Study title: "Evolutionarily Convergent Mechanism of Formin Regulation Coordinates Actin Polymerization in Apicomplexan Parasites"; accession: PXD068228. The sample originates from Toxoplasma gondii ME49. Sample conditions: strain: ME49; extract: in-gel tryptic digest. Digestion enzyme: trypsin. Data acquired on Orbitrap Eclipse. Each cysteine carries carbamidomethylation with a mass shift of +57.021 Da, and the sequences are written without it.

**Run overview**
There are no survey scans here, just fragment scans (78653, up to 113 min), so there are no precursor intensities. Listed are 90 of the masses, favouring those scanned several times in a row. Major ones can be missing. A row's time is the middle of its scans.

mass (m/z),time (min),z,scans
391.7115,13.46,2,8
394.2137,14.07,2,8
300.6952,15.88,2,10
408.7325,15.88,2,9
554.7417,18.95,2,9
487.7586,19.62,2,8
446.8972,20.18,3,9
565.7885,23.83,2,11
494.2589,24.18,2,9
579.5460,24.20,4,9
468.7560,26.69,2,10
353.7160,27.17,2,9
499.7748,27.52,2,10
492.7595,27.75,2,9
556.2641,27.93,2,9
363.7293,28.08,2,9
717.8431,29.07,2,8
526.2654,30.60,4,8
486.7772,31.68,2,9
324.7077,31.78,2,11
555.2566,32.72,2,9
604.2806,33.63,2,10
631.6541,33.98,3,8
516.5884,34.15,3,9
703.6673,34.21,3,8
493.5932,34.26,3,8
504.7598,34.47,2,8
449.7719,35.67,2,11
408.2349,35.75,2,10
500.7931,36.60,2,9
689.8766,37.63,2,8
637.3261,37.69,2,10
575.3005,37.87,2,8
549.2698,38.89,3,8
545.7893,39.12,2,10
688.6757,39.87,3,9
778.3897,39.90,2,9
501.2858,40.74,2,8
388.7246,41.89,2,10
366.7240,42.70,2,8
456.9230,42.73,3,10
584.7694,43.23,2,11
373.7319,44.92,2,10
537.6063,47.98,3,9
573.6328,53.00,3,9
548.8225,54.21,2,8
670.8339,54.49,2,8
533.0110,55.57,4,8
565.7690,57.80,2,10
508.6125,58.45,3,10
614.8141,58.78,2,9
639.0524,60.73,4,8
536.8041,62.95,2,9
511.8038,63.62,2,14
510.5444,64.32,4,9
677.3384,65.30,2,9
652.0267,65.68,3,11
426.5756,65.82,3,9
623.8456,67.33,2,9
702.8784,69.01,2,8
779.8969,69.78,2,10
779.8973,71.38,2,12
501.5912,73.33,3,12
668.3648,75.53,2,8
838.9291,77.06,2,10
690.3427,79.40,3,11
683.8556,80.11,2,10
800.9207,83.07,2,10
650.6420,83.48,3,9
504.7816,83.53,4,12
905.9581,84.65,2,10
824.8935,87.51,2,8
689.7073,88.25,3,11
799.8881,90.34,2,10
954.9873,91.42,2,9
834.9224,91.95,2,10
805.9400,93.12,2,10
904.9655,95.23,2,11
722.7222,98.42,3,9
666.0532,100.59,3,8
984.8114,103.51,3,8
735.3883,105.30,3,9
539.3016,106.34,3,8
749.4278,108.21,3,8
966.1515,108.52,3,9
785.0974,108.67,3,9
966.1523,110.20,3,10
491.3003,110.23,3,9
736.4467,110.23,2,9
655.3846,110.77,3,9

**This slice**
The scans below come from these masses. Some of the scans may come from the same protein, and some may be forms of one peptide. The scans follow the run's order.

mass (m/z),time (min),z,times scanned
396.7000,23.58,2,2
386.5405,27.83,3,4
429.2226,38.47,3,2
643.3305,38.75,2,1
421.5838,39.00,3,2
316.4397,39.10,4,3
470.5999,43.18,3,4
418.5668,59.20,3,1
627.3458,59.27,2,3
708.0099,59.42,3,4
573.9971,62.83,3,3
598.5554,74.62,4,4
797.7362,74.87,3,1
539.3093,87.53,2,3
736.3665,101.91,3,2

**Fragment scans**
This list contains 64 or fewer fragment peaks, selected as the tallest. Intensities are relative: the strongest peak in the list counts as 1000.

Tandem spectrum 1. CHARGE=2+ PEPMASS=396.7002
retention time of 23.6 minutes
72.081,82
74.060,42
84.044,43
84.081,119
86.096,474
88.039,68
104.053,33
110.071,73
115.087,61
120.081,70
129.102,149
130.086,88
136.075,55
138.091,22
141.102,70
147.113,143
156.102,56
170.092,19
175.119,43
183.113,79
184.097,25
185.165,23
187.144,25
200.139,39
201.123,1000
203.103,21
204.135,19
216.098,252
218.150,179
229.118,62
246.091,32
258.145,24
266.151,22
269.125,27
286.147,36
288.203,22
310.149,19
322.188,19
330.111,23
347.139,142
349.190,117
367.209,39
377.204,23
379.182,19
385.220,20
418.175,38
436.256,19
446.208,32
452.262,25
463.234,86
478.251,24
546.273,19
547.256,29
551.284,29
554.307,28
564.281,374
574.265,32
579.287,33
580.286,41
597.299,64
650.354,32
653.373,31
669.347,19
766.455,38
Shortlist:
#1 DLTNMAK: confident, 99%
Assigned peaks: a2 = 201.123, imm(L/I) = 86.096, y5 = 564.281, int(TN) = 216.098, y2 = 218.150, y1-H2O = 129.102, y1 = 147.113, int(TNM) = 347.139, imm(K-NH3) = 84.081, y3 = 349.190, y1-NH3 = 130.086, y4 = 463.234, a1 = 88.039, b2 = 229.118, imm(T) = 74.060, y2-H2O = 200.139, int(TNMA) = 418.175, imm(M) = 104.053, int(NM) = 246.091, y4-NH3 = 446.208, y5-NH3 = 547.256, y5-H2O = 546.273

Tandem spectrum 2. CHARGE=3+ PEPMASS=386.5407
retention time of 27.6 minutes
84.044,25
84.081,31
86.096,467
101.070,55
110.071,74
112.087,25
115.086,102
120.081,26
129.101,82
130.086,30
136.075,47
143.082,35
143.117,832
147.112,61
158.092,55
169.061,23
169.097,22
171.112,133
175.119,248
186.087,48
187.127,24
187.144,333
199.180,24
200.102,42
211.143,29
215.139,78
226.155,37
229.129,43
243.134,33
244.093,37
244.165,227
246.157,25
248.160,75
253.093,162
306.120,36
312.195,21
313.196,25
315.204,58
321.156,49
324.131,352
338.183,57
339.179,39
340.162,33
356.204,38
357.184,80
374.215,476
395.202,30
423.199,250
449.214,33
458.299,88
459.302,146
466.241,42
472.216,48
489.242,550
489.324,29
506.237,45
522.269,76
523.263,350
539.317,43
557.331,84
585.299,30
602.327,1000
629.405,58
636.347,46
Shortlist:
#1 DHAVVIGQYR: confident, 99%
Assigned peaks: imm(L/I) = 86.096, b3 = 324.131, y4 = 523.263, b4 = 423.199, y1 = 175.119, b2 = 253.093, b5 = 522.269, imm(H) = 110.071, y2 = 338.183, y1-NH3 = 158.092, imm(Q) = 101.070, y2-NH3 = 321.156, imm(Y) = 136.075, y5 = 636.347, y4-NH3 = 506.237, y3 = 466.241, b3-H2O = 306.120, y3-NH3 = 449.214, a4 = 395.202, imm(Q-NH3) = 84.044, imm(R-NH3) = 112.087

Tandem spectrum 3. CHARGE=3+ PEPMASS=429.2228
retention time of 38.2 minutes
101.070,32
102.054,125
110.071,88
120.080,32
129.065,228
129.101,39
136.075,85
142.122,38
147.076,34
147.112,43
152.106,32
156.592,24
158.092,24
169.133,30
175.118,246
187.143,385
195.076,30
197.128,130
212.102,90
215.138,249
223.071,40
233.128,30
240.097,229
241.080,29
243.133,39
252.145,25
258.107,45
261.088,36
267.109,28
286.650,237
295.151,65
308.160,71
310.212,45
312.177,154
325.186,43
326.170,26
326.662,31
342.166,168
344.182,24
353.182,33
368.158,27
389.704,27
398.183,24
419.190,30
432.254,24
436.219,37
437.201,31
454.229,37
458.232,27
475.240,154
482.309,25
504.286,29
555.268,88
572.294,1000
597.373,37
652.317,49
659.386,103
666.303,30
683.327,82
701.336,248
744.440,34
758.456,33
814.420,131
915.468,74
Shortlist:
#1 EQLTLEPYHR: confident, 99%
Assigned peaks: y4 = 572.294, int(LT-CO) = 187.143, int(LT) = 215.138, y5 = 701.336, y1 = 175.118, y4(2+) = 286.650, b2-H2O = 240.097, y5-H2O(2+) = 342.166, y3 = 475.240, y2 = 312.177, y6 = 814.420, int(LT-H2O) = 197.128, a1 = 102.054, imm(H) = 110.071, y4-NH3 = 555.268, imm(Y) = 136.075, y5-H2O = 683.327, y7 = 915.468, y2-NH3 = 295.151, b2 = 258.107, int(LE) = 243.133, b4-H2O = 454.229, b3-H2O = 353.182, imm(Q) = 101.070, b2-NH3 = 241.080, y7(2+) = 458.232, int(TLE-H2O) = 326.170, int(PYH) = 398.183, int(TLE) = 344.182, y1-NH3 = 158.092, y2(2+) = 156.592

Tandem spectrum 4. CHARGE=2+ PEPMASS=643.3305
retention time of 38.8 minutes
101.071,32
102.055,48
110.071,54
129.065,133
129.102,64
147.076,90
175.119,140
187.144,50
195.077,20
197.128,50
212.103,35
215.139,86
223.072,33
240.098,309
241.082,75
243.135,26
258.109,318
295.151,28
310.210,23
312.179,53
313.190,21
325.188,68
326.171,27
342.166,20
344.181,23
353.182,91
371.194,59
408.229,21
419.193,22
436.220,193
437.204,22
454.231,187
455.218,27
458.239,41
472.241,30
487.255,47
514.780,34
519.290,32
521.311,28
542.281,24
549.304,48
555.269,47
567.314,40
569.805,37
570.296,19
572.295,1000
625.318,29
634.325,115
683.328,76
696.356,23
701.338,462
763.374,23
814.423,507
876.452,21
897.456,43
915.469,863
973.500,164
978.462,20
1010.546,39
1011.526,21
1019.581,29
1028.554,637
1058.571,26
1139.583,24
The same neutral mass as scan 3, in a different charge state. Shared peaks include scan 3's b2, y1, y2, y4, y5, y6, y7 and y7(2+).
Shortlist:
#1 EQLTLEPYHR: confident, 99%
Assigned peaks: y4 = 572.295, y7 = 915.469, y8 = 1028.554, y6 = 814.423, y5 = 701.338, b2 = 258.109, b2-H2O = 240.098, b4-H2O = 454.231, y1 = 175.119, p-H2O(2+) = 634.325, b3-H2O = 353.182, int(LT) = 215.139, y5-H2O = 683.328, b2-NH3 = 241.082, b3 = 371.194, imm(H) = 110.071, y2 = 312.179, int(LT-H2O) = 197.128, int(LT-CO) = 187.144, a1 = 102.055, y4-NH3 = 555.269, y7-H2O = 897.456, y7(2+) = 458.239, b5-H2O = 567.314, y8-H2O = 1010.546, y9-H2O(2+) = 569.805, y8(2+) = 514.780, imm(Q) = 101.071, b4 = 472.241, y2-NH3 = 295.151, int(TLE-H2O) = 326.171, b4-NH3 = 455.218, int(LE) = 243.135, y9-NH3 = 1139.583, int(TLE) = 344.181, b6-H2O = 696.356, y8-NH3 = 1011.526, y5-H2O(2+) = 342.166, y9-NH3(2+) = 570.296

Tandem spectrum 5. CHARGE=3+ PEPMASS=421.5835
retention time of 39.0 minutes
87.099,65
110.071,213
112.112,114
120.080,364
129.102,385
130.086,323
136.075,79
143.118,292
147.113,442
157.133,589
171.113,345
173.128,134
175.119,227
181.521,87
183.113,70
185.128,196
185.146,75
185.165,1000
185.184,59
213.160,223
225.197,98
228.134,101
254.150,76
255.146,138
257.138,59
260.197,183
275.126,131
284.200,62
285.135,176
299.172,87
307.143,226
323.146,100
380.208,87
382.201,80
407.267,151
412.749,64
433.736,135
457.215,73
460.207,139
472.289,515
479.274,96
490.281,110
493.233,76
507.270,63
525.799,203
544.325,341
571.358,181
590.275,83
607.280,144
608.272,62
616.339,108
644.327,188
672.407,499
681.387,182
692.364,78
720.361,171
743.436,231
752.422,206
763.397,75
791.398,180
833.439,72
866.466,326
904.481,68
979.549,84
Shortlist:
#1 IVALNAHHFLK: confident, 99%
Assigned peaks: a2 = 185.165, y1 = 147.113, y1-H2O = 129.102, imm(F) = 120.080, y4 = 544.325, y7 = 866.466, y1-NH3 = 130.086, b2 = 213.160, imm(H) = 110.071, y6 = 752.422, y9(2+) = 525.799, y2 = 260.197, y5 = 681.387, y3 = 407.267, int(NAHH) = 460.207, y7(2+) = 433.736, y8(2+) = 490.281, int(NAH) = 323.146, int(ALN) = 299.172, y8 = 979.549, int(AHHF) = 493.233, b3 = 284.200

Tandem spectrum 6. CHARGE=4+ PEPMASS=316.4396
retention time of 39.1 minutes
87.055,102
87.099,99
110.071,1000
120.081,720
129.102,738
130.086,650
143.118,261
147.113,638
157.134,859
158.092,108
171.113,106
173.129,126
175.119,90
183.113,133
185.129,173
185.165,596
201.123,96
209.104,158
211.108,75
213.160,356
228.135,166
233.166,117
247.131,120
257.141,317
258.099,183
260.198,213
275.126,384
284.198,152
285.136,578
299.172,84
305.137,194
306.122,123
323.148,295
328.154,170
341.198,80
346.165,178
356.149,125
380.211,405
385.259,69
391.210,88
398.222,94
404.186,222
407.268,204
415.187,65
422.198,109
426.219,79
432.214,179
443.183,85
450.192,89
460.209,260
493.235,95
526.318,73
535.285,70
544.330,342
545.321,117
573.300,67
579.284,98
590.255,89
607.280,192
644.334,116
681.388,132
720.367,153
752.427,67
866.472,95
The same neutral mass as scan 5, in a different charge state and at about the same time. Shared peaks include scan 5's b3, y1, y2, y3, y4, y5, y6 and y7.
Shortlist:
#1 IVALNAHHFLK: confident, 99%
Assigned peaks: imm(H) = 110.071, y1-H2O = 129.102, imm(F) = 120.081, y1-NH3 = 130.086, y1 = 147.113, a2 = 185.165, b2 = 213.160, y4 = 544.330, int(NAH) = 323.148, int(NAHH) = 460.209, y2 = 260.198, y3 = 407.268, int(AHH) = 346.165, b3 = 284.198, y5 = 681.388, int(HHF) = 422.198, imm(N) = 87.055, y7 = 866.472, int(AHHF) = 493.235, int(HFL) = 398.222, int(ALN) = 299.172, y5(2+) = 341.198, y4-H2O = 526.318, y6 = 752.427

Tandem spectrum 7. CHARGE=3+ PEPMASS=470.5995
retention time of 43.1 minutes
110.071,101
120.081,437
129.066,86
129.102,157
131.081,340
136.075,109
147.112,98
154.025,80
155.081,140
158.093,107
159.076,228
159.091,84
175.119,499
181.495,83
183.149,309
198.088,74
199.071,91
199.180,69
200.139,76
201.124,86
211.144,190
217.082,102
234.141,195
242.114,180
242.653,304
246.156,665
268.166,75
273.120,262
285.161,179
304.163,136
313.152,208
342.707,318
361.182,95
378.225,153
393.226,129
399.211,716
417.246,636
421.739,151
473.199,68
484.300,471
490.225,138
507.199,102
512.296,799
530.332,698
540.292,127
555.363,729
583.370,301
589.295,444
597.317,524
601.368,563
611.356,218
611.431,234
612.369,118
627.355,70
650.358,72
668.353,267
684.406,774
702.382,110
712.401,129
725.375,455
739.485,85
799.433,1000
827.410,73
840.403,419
Shortlist:
#1 RQNIVPIVEDAR: confident, 99%
Assigned peaks: y7 = 799.433, b4 = 512.296, b3 = 399.211, y2 = 246.156, y1 = 175.119, a4 = 484.300, y5 = 589.295, a5 = 583.370, b5 = 611.356, y4 = 490.225, y6 = 702.382, y1-NH3 = 158.093, y3 = 361.182, y11(2+) = 627.355, y4-NH3 = 473.199

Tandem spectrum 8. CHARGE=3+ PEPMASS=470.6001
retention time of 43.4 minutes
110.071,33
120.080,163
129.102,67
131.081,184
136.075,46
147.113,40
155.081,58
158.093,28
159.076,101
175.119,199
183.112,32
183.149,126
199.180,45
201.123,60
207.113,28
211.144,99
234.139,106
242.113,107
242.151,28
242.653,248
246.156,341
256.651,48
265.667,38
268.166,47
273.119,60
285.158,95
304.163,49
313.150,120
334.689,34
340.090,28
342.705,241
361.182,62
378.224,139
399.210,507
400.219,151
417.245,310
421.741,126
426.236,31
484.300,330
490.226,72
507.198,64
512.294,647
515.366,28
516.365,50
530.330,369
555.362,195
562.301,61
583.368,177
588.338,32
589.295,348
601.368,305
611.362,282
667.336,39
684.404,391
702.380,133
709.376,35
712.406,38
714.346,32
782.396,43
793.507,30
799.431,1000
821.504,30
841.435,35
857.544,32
Same precursor as scan 7 and at about the same time. Recurring here: that scan's b5, y1, y2, y3, y4, y5, y6 and y7.
Shortlist:
#1 RQNIVPIVEDAR: confident, 99%
Assigned peaks: y7 = 799.431, b4 = 512.294, b3 = 399.210, y5 = 589.295, y2 = 246.156, a4 = 484.300, b5 = 611.362, y1 = 175.119, a5 = 583.368, y7(2+) = 400.219, y6 = 702.380, int(PI-CO) = 183.149, int(PI) = 211.144, y4 = 490.226, y3 = 361.182, b4(2+) = 256.651, a7 = 793.507, b7 = 821.504, y1-NH3 = 158.093

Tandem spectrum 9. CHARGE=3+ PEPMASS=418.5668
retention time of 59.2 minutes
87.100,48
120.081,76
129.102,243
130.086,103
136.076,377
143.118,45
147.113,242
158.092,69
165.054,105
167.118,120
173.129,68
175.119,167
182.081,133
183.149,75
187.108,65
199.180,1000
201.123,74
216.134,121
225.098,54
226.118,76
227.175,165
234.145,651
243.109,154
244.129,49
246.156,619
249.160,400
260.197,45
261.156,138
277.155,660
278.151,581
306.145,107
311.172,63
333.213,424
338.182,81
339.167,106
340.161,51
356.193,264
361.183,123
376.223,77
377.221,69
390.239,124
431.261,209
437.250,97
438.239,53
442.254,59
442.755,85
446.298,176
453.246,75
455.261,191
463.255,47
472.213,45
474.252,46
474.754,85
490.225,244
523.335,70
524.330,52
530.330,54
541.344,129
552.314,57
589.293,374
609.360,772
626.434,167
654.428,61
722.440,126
Against scan 7, the neutral mass is about 156.10 Da lighter. Recurring here: that scan's y1, y2, y3, y4 and y5. Shifted by that mass: that scan's b3 to 243.109 (b2 here), b4 to 356.193 (b3 here), b5 to 455.261 (b4 here).
Shortlist:
#1 QNIVPIVEDAR: confident, 99%
Assigned peaks: y2 = 246.156, y5 = 589.293, b3 = 356.193, y4 = 490.225, b4 = 455.261, y1 = 175.119, b2 = 243.109, y3 = 361.183, b3-NH3 = 339.167, b4-H2O = 437.250, b3-H2O = 338.182, y1-NH3 = 158.092, b5 = 552.314, b2-H2O = 225.098, b4-NH3 = 438.239, y4-H2O = 472.213

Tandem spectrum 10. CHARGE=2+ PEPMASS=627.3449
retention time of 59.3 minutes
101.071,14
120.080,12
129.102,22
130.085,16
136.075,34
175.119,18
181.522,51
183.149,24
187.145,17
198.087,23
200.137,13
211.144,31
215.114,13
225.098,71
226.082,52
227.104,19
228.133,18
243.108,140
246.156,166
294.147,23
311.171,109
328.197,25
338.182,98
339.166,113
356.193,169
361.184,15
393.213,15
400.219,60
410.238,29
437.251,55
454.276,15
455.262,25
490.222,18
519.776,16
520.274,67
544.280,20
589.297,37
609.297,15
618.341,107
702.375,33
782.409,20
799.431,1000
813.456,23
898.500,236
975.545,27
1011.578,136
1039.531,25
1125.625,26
The same neutral mass as scan 9, in a different charge state and at about the same time. Recurring here: scan 9's b2, b3, b4, y1, y2, y3, y4 and y5.
Shortlist:
#1 QNIVPIVEDAR: confident, 99%
Assigned peaks: y7 = 799.431, y8 = 898.500, b3 = 356.193, y2 = 246.156, b2 = 243.108, y9 = 1011.578, b3-NH3 = 339.166, p-H2O(2+) = 618.341, b3-H2O = 338.182, b2-H2O = 225.098, y7(2+) = 400.219, b4-H2O = 437.251, b2-NH3 = 226.082, y5 = 589.297, y6 = 702.375, int(PI) = 211.144, y10 = 1125.625, b4 = 455.262, a3 = 328.197, int(PI-CO) = 183.149, y7-NH3 = 782.409, y4 = 490.222, y1 = 175.119, int(NI) = 228.133, y3 = 361.184, a1 = 101.071, a2 = 215.114

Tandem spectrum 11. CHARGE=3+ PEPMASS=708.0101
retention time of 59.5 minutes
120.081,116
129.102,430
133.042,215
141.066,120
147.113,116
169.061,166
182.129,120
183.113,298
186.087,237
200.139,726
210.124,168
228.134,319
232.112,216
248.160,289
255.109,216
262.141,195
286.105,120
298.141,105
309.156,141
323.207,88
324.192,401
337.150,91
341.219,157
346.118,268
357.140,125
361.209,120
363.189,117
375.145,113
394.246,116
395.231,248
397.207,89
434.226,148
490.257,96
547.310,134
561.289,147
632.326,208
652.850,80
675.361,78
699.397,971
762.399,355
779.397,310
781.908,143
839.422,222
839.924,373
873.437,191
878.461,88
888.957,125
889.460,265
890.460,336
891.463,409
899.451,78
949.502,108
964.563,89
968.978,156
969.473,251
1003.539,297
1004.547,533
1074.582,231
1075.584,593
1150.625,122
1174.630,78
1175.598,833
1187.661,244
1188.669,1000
Shortlist:
#1 ANCVDSTAKPEAVFAAEVDK: confident, 99%
Assigned peaks: y11 = 1175.598, y1-H2O = 129.102, y16(2+)+i = 839.924, y7 = 779.397, b3 = 346.118, y17(2+)+i = 889.460, y18(2+)+i = 969.473, b2 = 186.087, y16(2+) = 839.422, imm(C(cam)) = 133.042, y6 = 632.326, y2 = 262.141, b2-NH3 = 169.061, y18(2+) = 968.978, y5 = 561.289, y15(2+) = 781.908, y17(2+) = 888.957, y3 = 361.209, imm(F) = 120.081, y1 = 147.113, y9 = 949.502, int(PEA) = 298.141, y4 = 490.257, int(PEAV) = 397.207, y8 = 878.461

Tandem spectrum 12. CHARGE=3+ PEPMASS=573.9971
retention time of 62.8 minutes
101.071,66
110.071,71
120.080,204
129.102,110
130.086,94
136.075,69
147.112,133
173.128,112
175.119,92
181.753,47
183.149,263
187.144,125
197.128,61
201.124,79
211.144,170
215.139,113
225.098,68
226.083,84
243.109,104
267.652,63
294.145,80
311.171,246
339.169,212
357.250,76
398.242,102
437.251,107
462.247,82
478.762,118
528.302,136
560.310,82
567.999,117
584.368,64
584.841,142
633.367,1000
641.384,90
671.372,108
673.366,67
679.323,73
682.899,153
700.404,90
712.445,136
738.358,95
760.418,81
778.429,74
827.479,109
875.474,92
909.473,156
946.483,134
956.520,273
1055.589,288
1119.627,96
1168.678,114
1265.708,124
Against scan 9, this peptide measures about 466.29 Da heavier. The peaks in common include scan 9's b2. Moved by the same mass: that scan's y2 to 712.445 (y6 here), y3 to 827.479 (y7 here), y4 to 956.520 (y8 here), y5 to 1055.589 (y9 here).
Shortlist:
#1 QNIVPIVEDARQPLK: confident, 99%
Assigned peaks: y11(2+) = 633.367, y9 = 1055.589, y8 = 956.520, int(PI-CO) = 183.149, b3-NH3 = 339.169, int(PI) = 211.144, y12(2+) = 682.899, y10(2+) = 584.841, y9(2+) = 528.302, y6 = 712.445, y1 = 147.112, y8(2+) = 478.762, p-H2O(3+) = 567.999, y10 = 1168.678, y1-H2O = 129.102, y7 = 827.479, b4-H2O = 437.251, b2 = 243.109, y1-NH3 = 130.086, b2-NH3 = 226.083, y3 = 357.250, b14-H2O(2+) = 778.429, b2-H2O = 225.098, b12-H2O(2+) = 673.366, a1 = 101.071, int(VP) = 197.128

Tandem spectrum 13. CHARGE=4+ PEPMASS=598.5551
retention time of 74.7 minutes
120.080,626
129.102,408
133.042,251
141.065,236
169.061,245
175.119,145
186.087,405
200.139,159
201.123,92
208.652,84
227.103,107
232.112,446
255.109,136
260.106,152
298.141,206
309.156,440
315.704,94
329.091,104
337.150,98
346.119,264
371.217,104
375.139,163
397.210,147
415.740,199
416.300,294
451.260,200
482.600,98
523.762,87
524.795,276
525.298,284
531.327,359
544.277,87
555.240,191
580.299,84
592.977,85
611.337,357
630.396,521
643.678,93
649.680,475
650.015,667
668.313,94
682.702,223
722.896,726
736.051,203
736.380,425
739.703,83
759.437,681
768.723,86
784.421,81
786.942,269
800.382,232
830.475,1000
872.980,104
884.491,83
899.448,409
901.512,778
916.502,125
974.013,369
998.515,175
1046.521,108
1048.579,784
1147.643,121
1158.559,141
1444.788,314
Relative to scan 11, the neutral mass is about 269.18 Da heavier. Shared peaks include scan 11's b2 and b3. Shifted by that mass: scan 11's y1 to 416.300 (y3 here), y2 to 531.327 (y4 here), y3 to 630.396 (y5 here), y4 to 759.437 (y6 here), y5 to 830.475 (y7 here).
Shortlist:
#1 ANCVDSTAKPEAVFAAEVDKLR: confident, 99%
Assigned peaks: y7 = 830.475, y9 = 1048.579, y8 = 901.512, y13(2+) = 722.896, y6 = 759.437, y18(3+)+i = 650.015, imm(F) = 120.080, y5 = 630.396, y18(3+) = 649.680, int(CV-CO) = 232.112, y20(3+)+i = 736.380, b2 = 186.087, y18(2+) = 974.013, y4 = 531.327, y17(3+) = 611.337, y13 = 1444.788, y3 = 416.300, y9(2+)+i = 525.298, y9(2+) = 524.795, y14(2+) = 786.942, b3 = 346.119, imm(C(cam)) = 133.042, b2-NH3 = 169.061, y19(3+) = 682.702, int(PEA) = 298.141, y20(3+) = 736.051, y8(2+) = 451.260, y7(2+) = 415.740, y3-NH3(2+) = 200.139, int(CV) = 260.106, int(PEAV) = 397.210, y1 = 175.119, y17(2+) = 916.502, y10 = 1147.643, int(PE) = 227.103, y16(2+) = 872.980, y6-H2O(2+) = 371.217, b3-NH3 = 329.091, y5(2+) = 315.704, int(PEAVF) = 544.277, y3(2+) = 208.652, y8-NH3 = 884.491, b21(3+) = 739.703

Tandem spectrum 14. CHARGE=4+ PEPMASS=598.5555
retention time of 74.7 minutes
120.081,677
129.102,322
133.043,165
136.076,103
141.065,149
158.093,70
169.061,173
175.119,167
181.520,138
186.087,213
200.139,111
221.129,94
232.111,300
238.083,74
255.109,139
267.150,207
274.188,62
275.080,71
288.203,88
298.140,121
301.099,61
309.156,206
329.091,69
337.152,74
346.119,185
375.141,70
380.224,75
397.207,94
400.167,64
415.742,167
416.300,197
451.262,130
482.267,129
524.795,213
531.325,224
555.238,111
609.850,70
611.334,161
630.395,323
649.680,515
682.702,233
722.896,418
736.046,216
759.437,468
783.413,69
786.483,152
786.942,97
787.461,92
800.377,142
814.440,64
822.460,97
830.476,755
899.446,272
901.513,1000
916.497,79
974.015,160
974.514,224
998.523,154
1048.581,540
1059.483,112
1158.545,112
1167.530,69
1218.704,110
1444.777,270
Same precursor as scan 13 and at about the same time. The peaks in common include that scan's y13(2+), y14(2+), y17(2+), y17(3+), y18(2+), y18(3+), y19(3+) and y20(3+).
Shortlist:
#1 ANCVDSTAKPEAVFAAEVDKLR: confident, 99%
Assigned peaks: y8 = 901.513, y7 = 830.476, imm(F) = 120.081, y9 = 1048.581, y18(3+) = 649.680, y6 = 759.437, y13(2+) = 722.896, y5 = 630.395, y13 = 1444.777, y19(3+) = 682.702, y4 = 531.325, y18(2+)+i = 974.514, y20(3+) = 736.046, y9(2+) = 524.795, b2 = 186.087, y3 = 416.300, b3 = 346.119, b2-NH3 = 169.061, y7(2+) = 415.742, y1 = 175.119, imm(C(cam)) = 133.043, y17(3+) = 611.334, y18(2+) = 974.015, y8(2+) = 451.262, y13(3+) = 482.267, int(PEA) = 298.140, y3-NH3(2+) = 200.139, y14(2+) = 786.942, y15(2+) = 822.460, int(PEAV) = 397.207, y2 = 288.203, y17(2+) = 916.497, y6(2+) = 380.224, int(NC) = 275.080, y11(2+) = 609.850, a2 = 158.093, b3-NH3 = 329.091

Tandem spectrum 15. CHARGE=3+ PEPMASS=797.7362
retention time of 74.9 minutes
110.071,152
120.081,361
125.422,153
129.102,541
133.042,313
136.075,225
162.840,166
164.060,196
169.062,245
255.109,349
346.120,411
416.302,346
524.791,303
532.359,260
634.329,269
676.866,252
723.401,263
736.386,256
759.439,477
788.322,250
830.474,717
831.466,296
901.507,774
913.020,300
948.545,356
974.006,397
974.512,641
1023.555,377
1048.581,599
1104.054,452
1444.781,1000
The same neutral mass as scan 13, at another charge and at about the same time. Recurring here: scan 13's y3, y6, y7, y8, y9, y9(2+), y13 and y18(2+).
Shortlist:
#1 ANCVDSTAKPEAVFAAEVDKLR: fairly confident, 90%
Assigned peaks: y13 = 1444.781, y8 = 901.507, y7 = 830.474, y18(2+)+i = 974.512, y9 = 1048.581, y6 = 759.439, b3 = 346.120, y18(2+) = 974.006, y19(2+) = 1023.555, imm(F) = 120.081, y3 = 416.302, imm(C(cam)) = 133.042, y9(2+) = 524.791, b2-NH3 = 169.062

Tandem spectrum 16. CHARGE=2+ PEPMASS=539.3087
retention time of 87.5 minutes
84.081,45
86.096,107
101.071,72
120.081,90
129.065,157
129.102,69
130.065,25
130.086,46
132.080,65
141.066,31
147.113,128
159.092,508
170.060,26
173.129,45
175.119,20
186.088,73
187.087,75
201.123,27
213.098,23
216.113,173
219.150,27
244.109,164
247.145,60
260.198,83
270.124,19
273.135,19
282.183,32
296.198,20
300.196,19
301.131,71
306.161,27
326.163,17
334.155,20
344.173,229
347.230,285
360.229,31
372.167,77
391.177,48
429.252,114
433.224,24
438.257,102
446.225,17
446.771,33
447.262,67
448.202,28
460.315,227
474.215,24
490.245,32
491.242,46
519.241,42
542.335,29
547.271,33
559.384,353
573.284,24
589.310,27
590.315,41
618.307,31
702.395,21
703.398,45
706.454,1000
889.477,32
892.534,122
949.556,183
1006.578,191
Shortlist:
#1 AGGWFVISIK: confident, 99%
Assigned peaks: y6 = 706.454, imm(W) = 159.092, y5 = 559.384, y3 = 347.230, a4 = 344.173, y4 = 460.315, y9 = 1006.578, y8 = 949.556, int(GW-CO) = 216.113, int(GW) = 244.109, b2 = 129.065, y1 = 147.113, y7 = 892.534, imm(L/I) = 86.096, y7-NH3(2+) = 438.257, imm(F) = 120.081, y2 = 260.198, b4 = 372.167, b3 = 186.088, a2 = 101.071, int(GGW) = 301.131, y1-H2O = 129.102, int(FVIS) = 447.262, int(FV) = 247.145, int(GWF) = 391.177, a5 = 491.242, y1-NH3 = 130.086, int(IS-CO) = 173.129, imm(K-NH3) = 84.081, b5 = 519.241, a6 = 590.315, y7(2+) = 446.771, int(GWFV) = 490.245, int(FVI) = 360.229, b6 = 618.307, int(GGWF) = 448.202, int(WF-CO) = 306.161, int(FV-CO) = 219.150, int(IS) = 201.123, int(WFV) = 433.224, int(WF) = 334.155

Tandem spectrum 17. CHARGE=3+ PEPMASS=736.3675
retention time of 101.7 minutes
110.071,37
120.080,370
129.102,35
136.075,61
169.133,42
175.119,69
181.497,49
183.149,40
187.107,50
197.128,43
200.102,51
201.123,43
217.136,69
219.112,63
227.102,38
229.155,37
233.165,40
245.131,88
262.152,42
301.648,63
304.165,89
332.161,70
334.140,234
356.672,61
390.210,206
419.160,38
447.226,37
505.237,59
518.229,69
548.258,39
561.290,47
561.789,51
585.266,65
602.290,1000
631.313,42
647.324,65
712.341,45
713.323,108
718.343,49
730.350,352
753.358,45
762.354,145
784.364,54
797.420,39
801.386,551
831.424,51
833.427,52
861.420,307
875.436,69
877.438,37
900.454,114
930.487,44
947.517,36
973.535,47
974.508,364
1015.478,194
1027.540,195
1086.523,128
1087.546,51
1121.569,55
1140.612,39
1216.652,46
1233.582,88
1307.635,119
Shortlist:
#1 MLVGM(ox)VDVIFADVAQPDQSR: fairly confident, 95%
Assigned peaks: y5 = 602.290, y7 = 801.386, imm(F) = 120.080, b9 = 974.508, y6 = 730.350, b8 = 861.420, int(FAD) = 334.140, y3 = 390.210, y9 = 1015.478, b7 = 762.354, y10 = 1086.523, b12 = 1307.635, y8 = 900.454, y6-NH3 = 713.323, y11 = 1233.582, b2 = 245.131, y1 = 175.119, a2 = 217.136, b6 = 647.324, y5-NH3 = 585.266, int(FA) = 219.112, y5(2+) = 301.648, y6-H2O(2+) = 356.672, y4 = 505.237, b10 = 1121.569, y7-NH3 = 784.364, a8 = 833.427, int(AQ) = 200.102, y6-H2O = 712.341, y2 = 262.152, b8-CH4SO = 797.420, b5 = 548.258, int(GM(ox)VD) = 419.160, int(IFAD) = 447.226

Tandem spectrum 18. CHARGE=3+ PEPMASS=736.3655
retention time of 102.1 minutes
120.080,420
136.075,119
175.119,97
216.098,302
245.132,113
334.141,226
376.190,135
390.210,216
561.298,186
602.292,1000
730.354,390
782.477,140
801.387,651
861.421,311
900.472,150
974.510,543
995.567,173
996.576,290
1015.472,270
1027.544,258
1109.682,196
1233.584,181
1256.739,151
The same precursor as scan 17 and at about the same time. Shared peaks include that scan's b9, y1, y3, y5, y6, y7, y9 and y11.
Shortlist:
#1 MLVGM(ox)VDVIFADVAQPDQSR: fairly confident, 85%
#2 none of these: doubtful, 15%
Assigned peaks: y5 = 602.292, y7 = 801.387, b9 = 974.510, imm(F) = 120.080, y6 = 730.354, b8 = 861.421, int(QS) = 216.098, y9 = 1015.472, int(FAD) = 334.141, y3 = 390.210, y11 = 1233.584, b2 = 245.132, y1 = 175.119

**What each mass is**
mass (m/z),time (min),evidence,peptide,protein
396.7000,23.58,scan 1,DLTNMAK,rRNA 2'-O-methyltransferase fibrillarin (A0A125YVR6)
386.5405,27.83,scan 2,DHAVVIGQYR,rRNA 2'-O-methyltransferase fibrillarin (A0A125YVR6)
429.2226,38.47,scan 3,EQLTLEPYHR,rRNA 2'-O-methyltransferase fibrillarin (A0A125YVR6)
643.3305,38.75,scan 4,EQLTLEPYHR,rRNA 2'-O-methyltransferase fibrillarin (A0A125YVR6)
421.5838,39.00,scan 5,IVALNAHHFLK,rRNA 2'-O-methyltransferase fibrillarin (A0A125YVR6)
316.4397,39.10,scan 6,IVALNAHHFLK,rRNA 2'-O-methyltransferase fibrillarin (A0A125YVR6)
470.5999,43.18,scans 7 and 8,RQNIVPIVEDAR,rRNA 2'-O-methyltransferase fibrillarin (A0A125YVR6)
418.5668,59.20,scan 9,QNIVPIVEDAR,rRNA 2'-O-methyltransferase fibrillarin (A0A125YVR6)
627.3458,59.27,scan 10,QNIVPIVEDAR,rRNA 2'-O-methyltransferase fibrillarin (A0A125YVR6)
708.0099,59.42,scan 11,ANCVDSTAKPEAVFAAEVDK,rRNA 2'-O-methyltransferase fibrillarin (A0A125YVR6)
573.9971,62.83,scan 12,QNIVPIVEDARQPLK,rRNA 2'-O-methyltransferase fibrillarin (A0A125YVR6)
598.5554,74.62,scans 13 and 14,ANCVDSTAKPEAVFAAEVDKLR,rRNA 2'-O-methyltransferase fibrillarin (A0A125YVR6)
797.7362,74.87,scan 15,ANCVDSTAKPEAVFAAEVDKLR,rRNA 2'-O-methyltransferase fibrillarin (A0A125YVR6)
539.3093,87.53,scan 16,AGGWFVISIK,rRNA 2'-O-methyltransferase fibrillarin (A0A125YVR6)
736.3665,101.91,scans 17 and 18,MLVGM(ox)VDVIFADVAQPDQSR,rRNA 2'-O-methyltransferase fibrillarin (A0A125YVR6)

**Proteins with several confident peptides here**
- Scans 1, 2, 3, 4, 5, 6, 7, 8, 9, 10, 11, 12, 13, 14, 15, 16, 17 and 18: 11 peptides of rRNA 2'-O-methyltransferase fibrillarin (TGME49_311430, A0A125YVR6). These scans cover residues 183-189, 191-206, 209-271 and 279-298 of its 304 residues.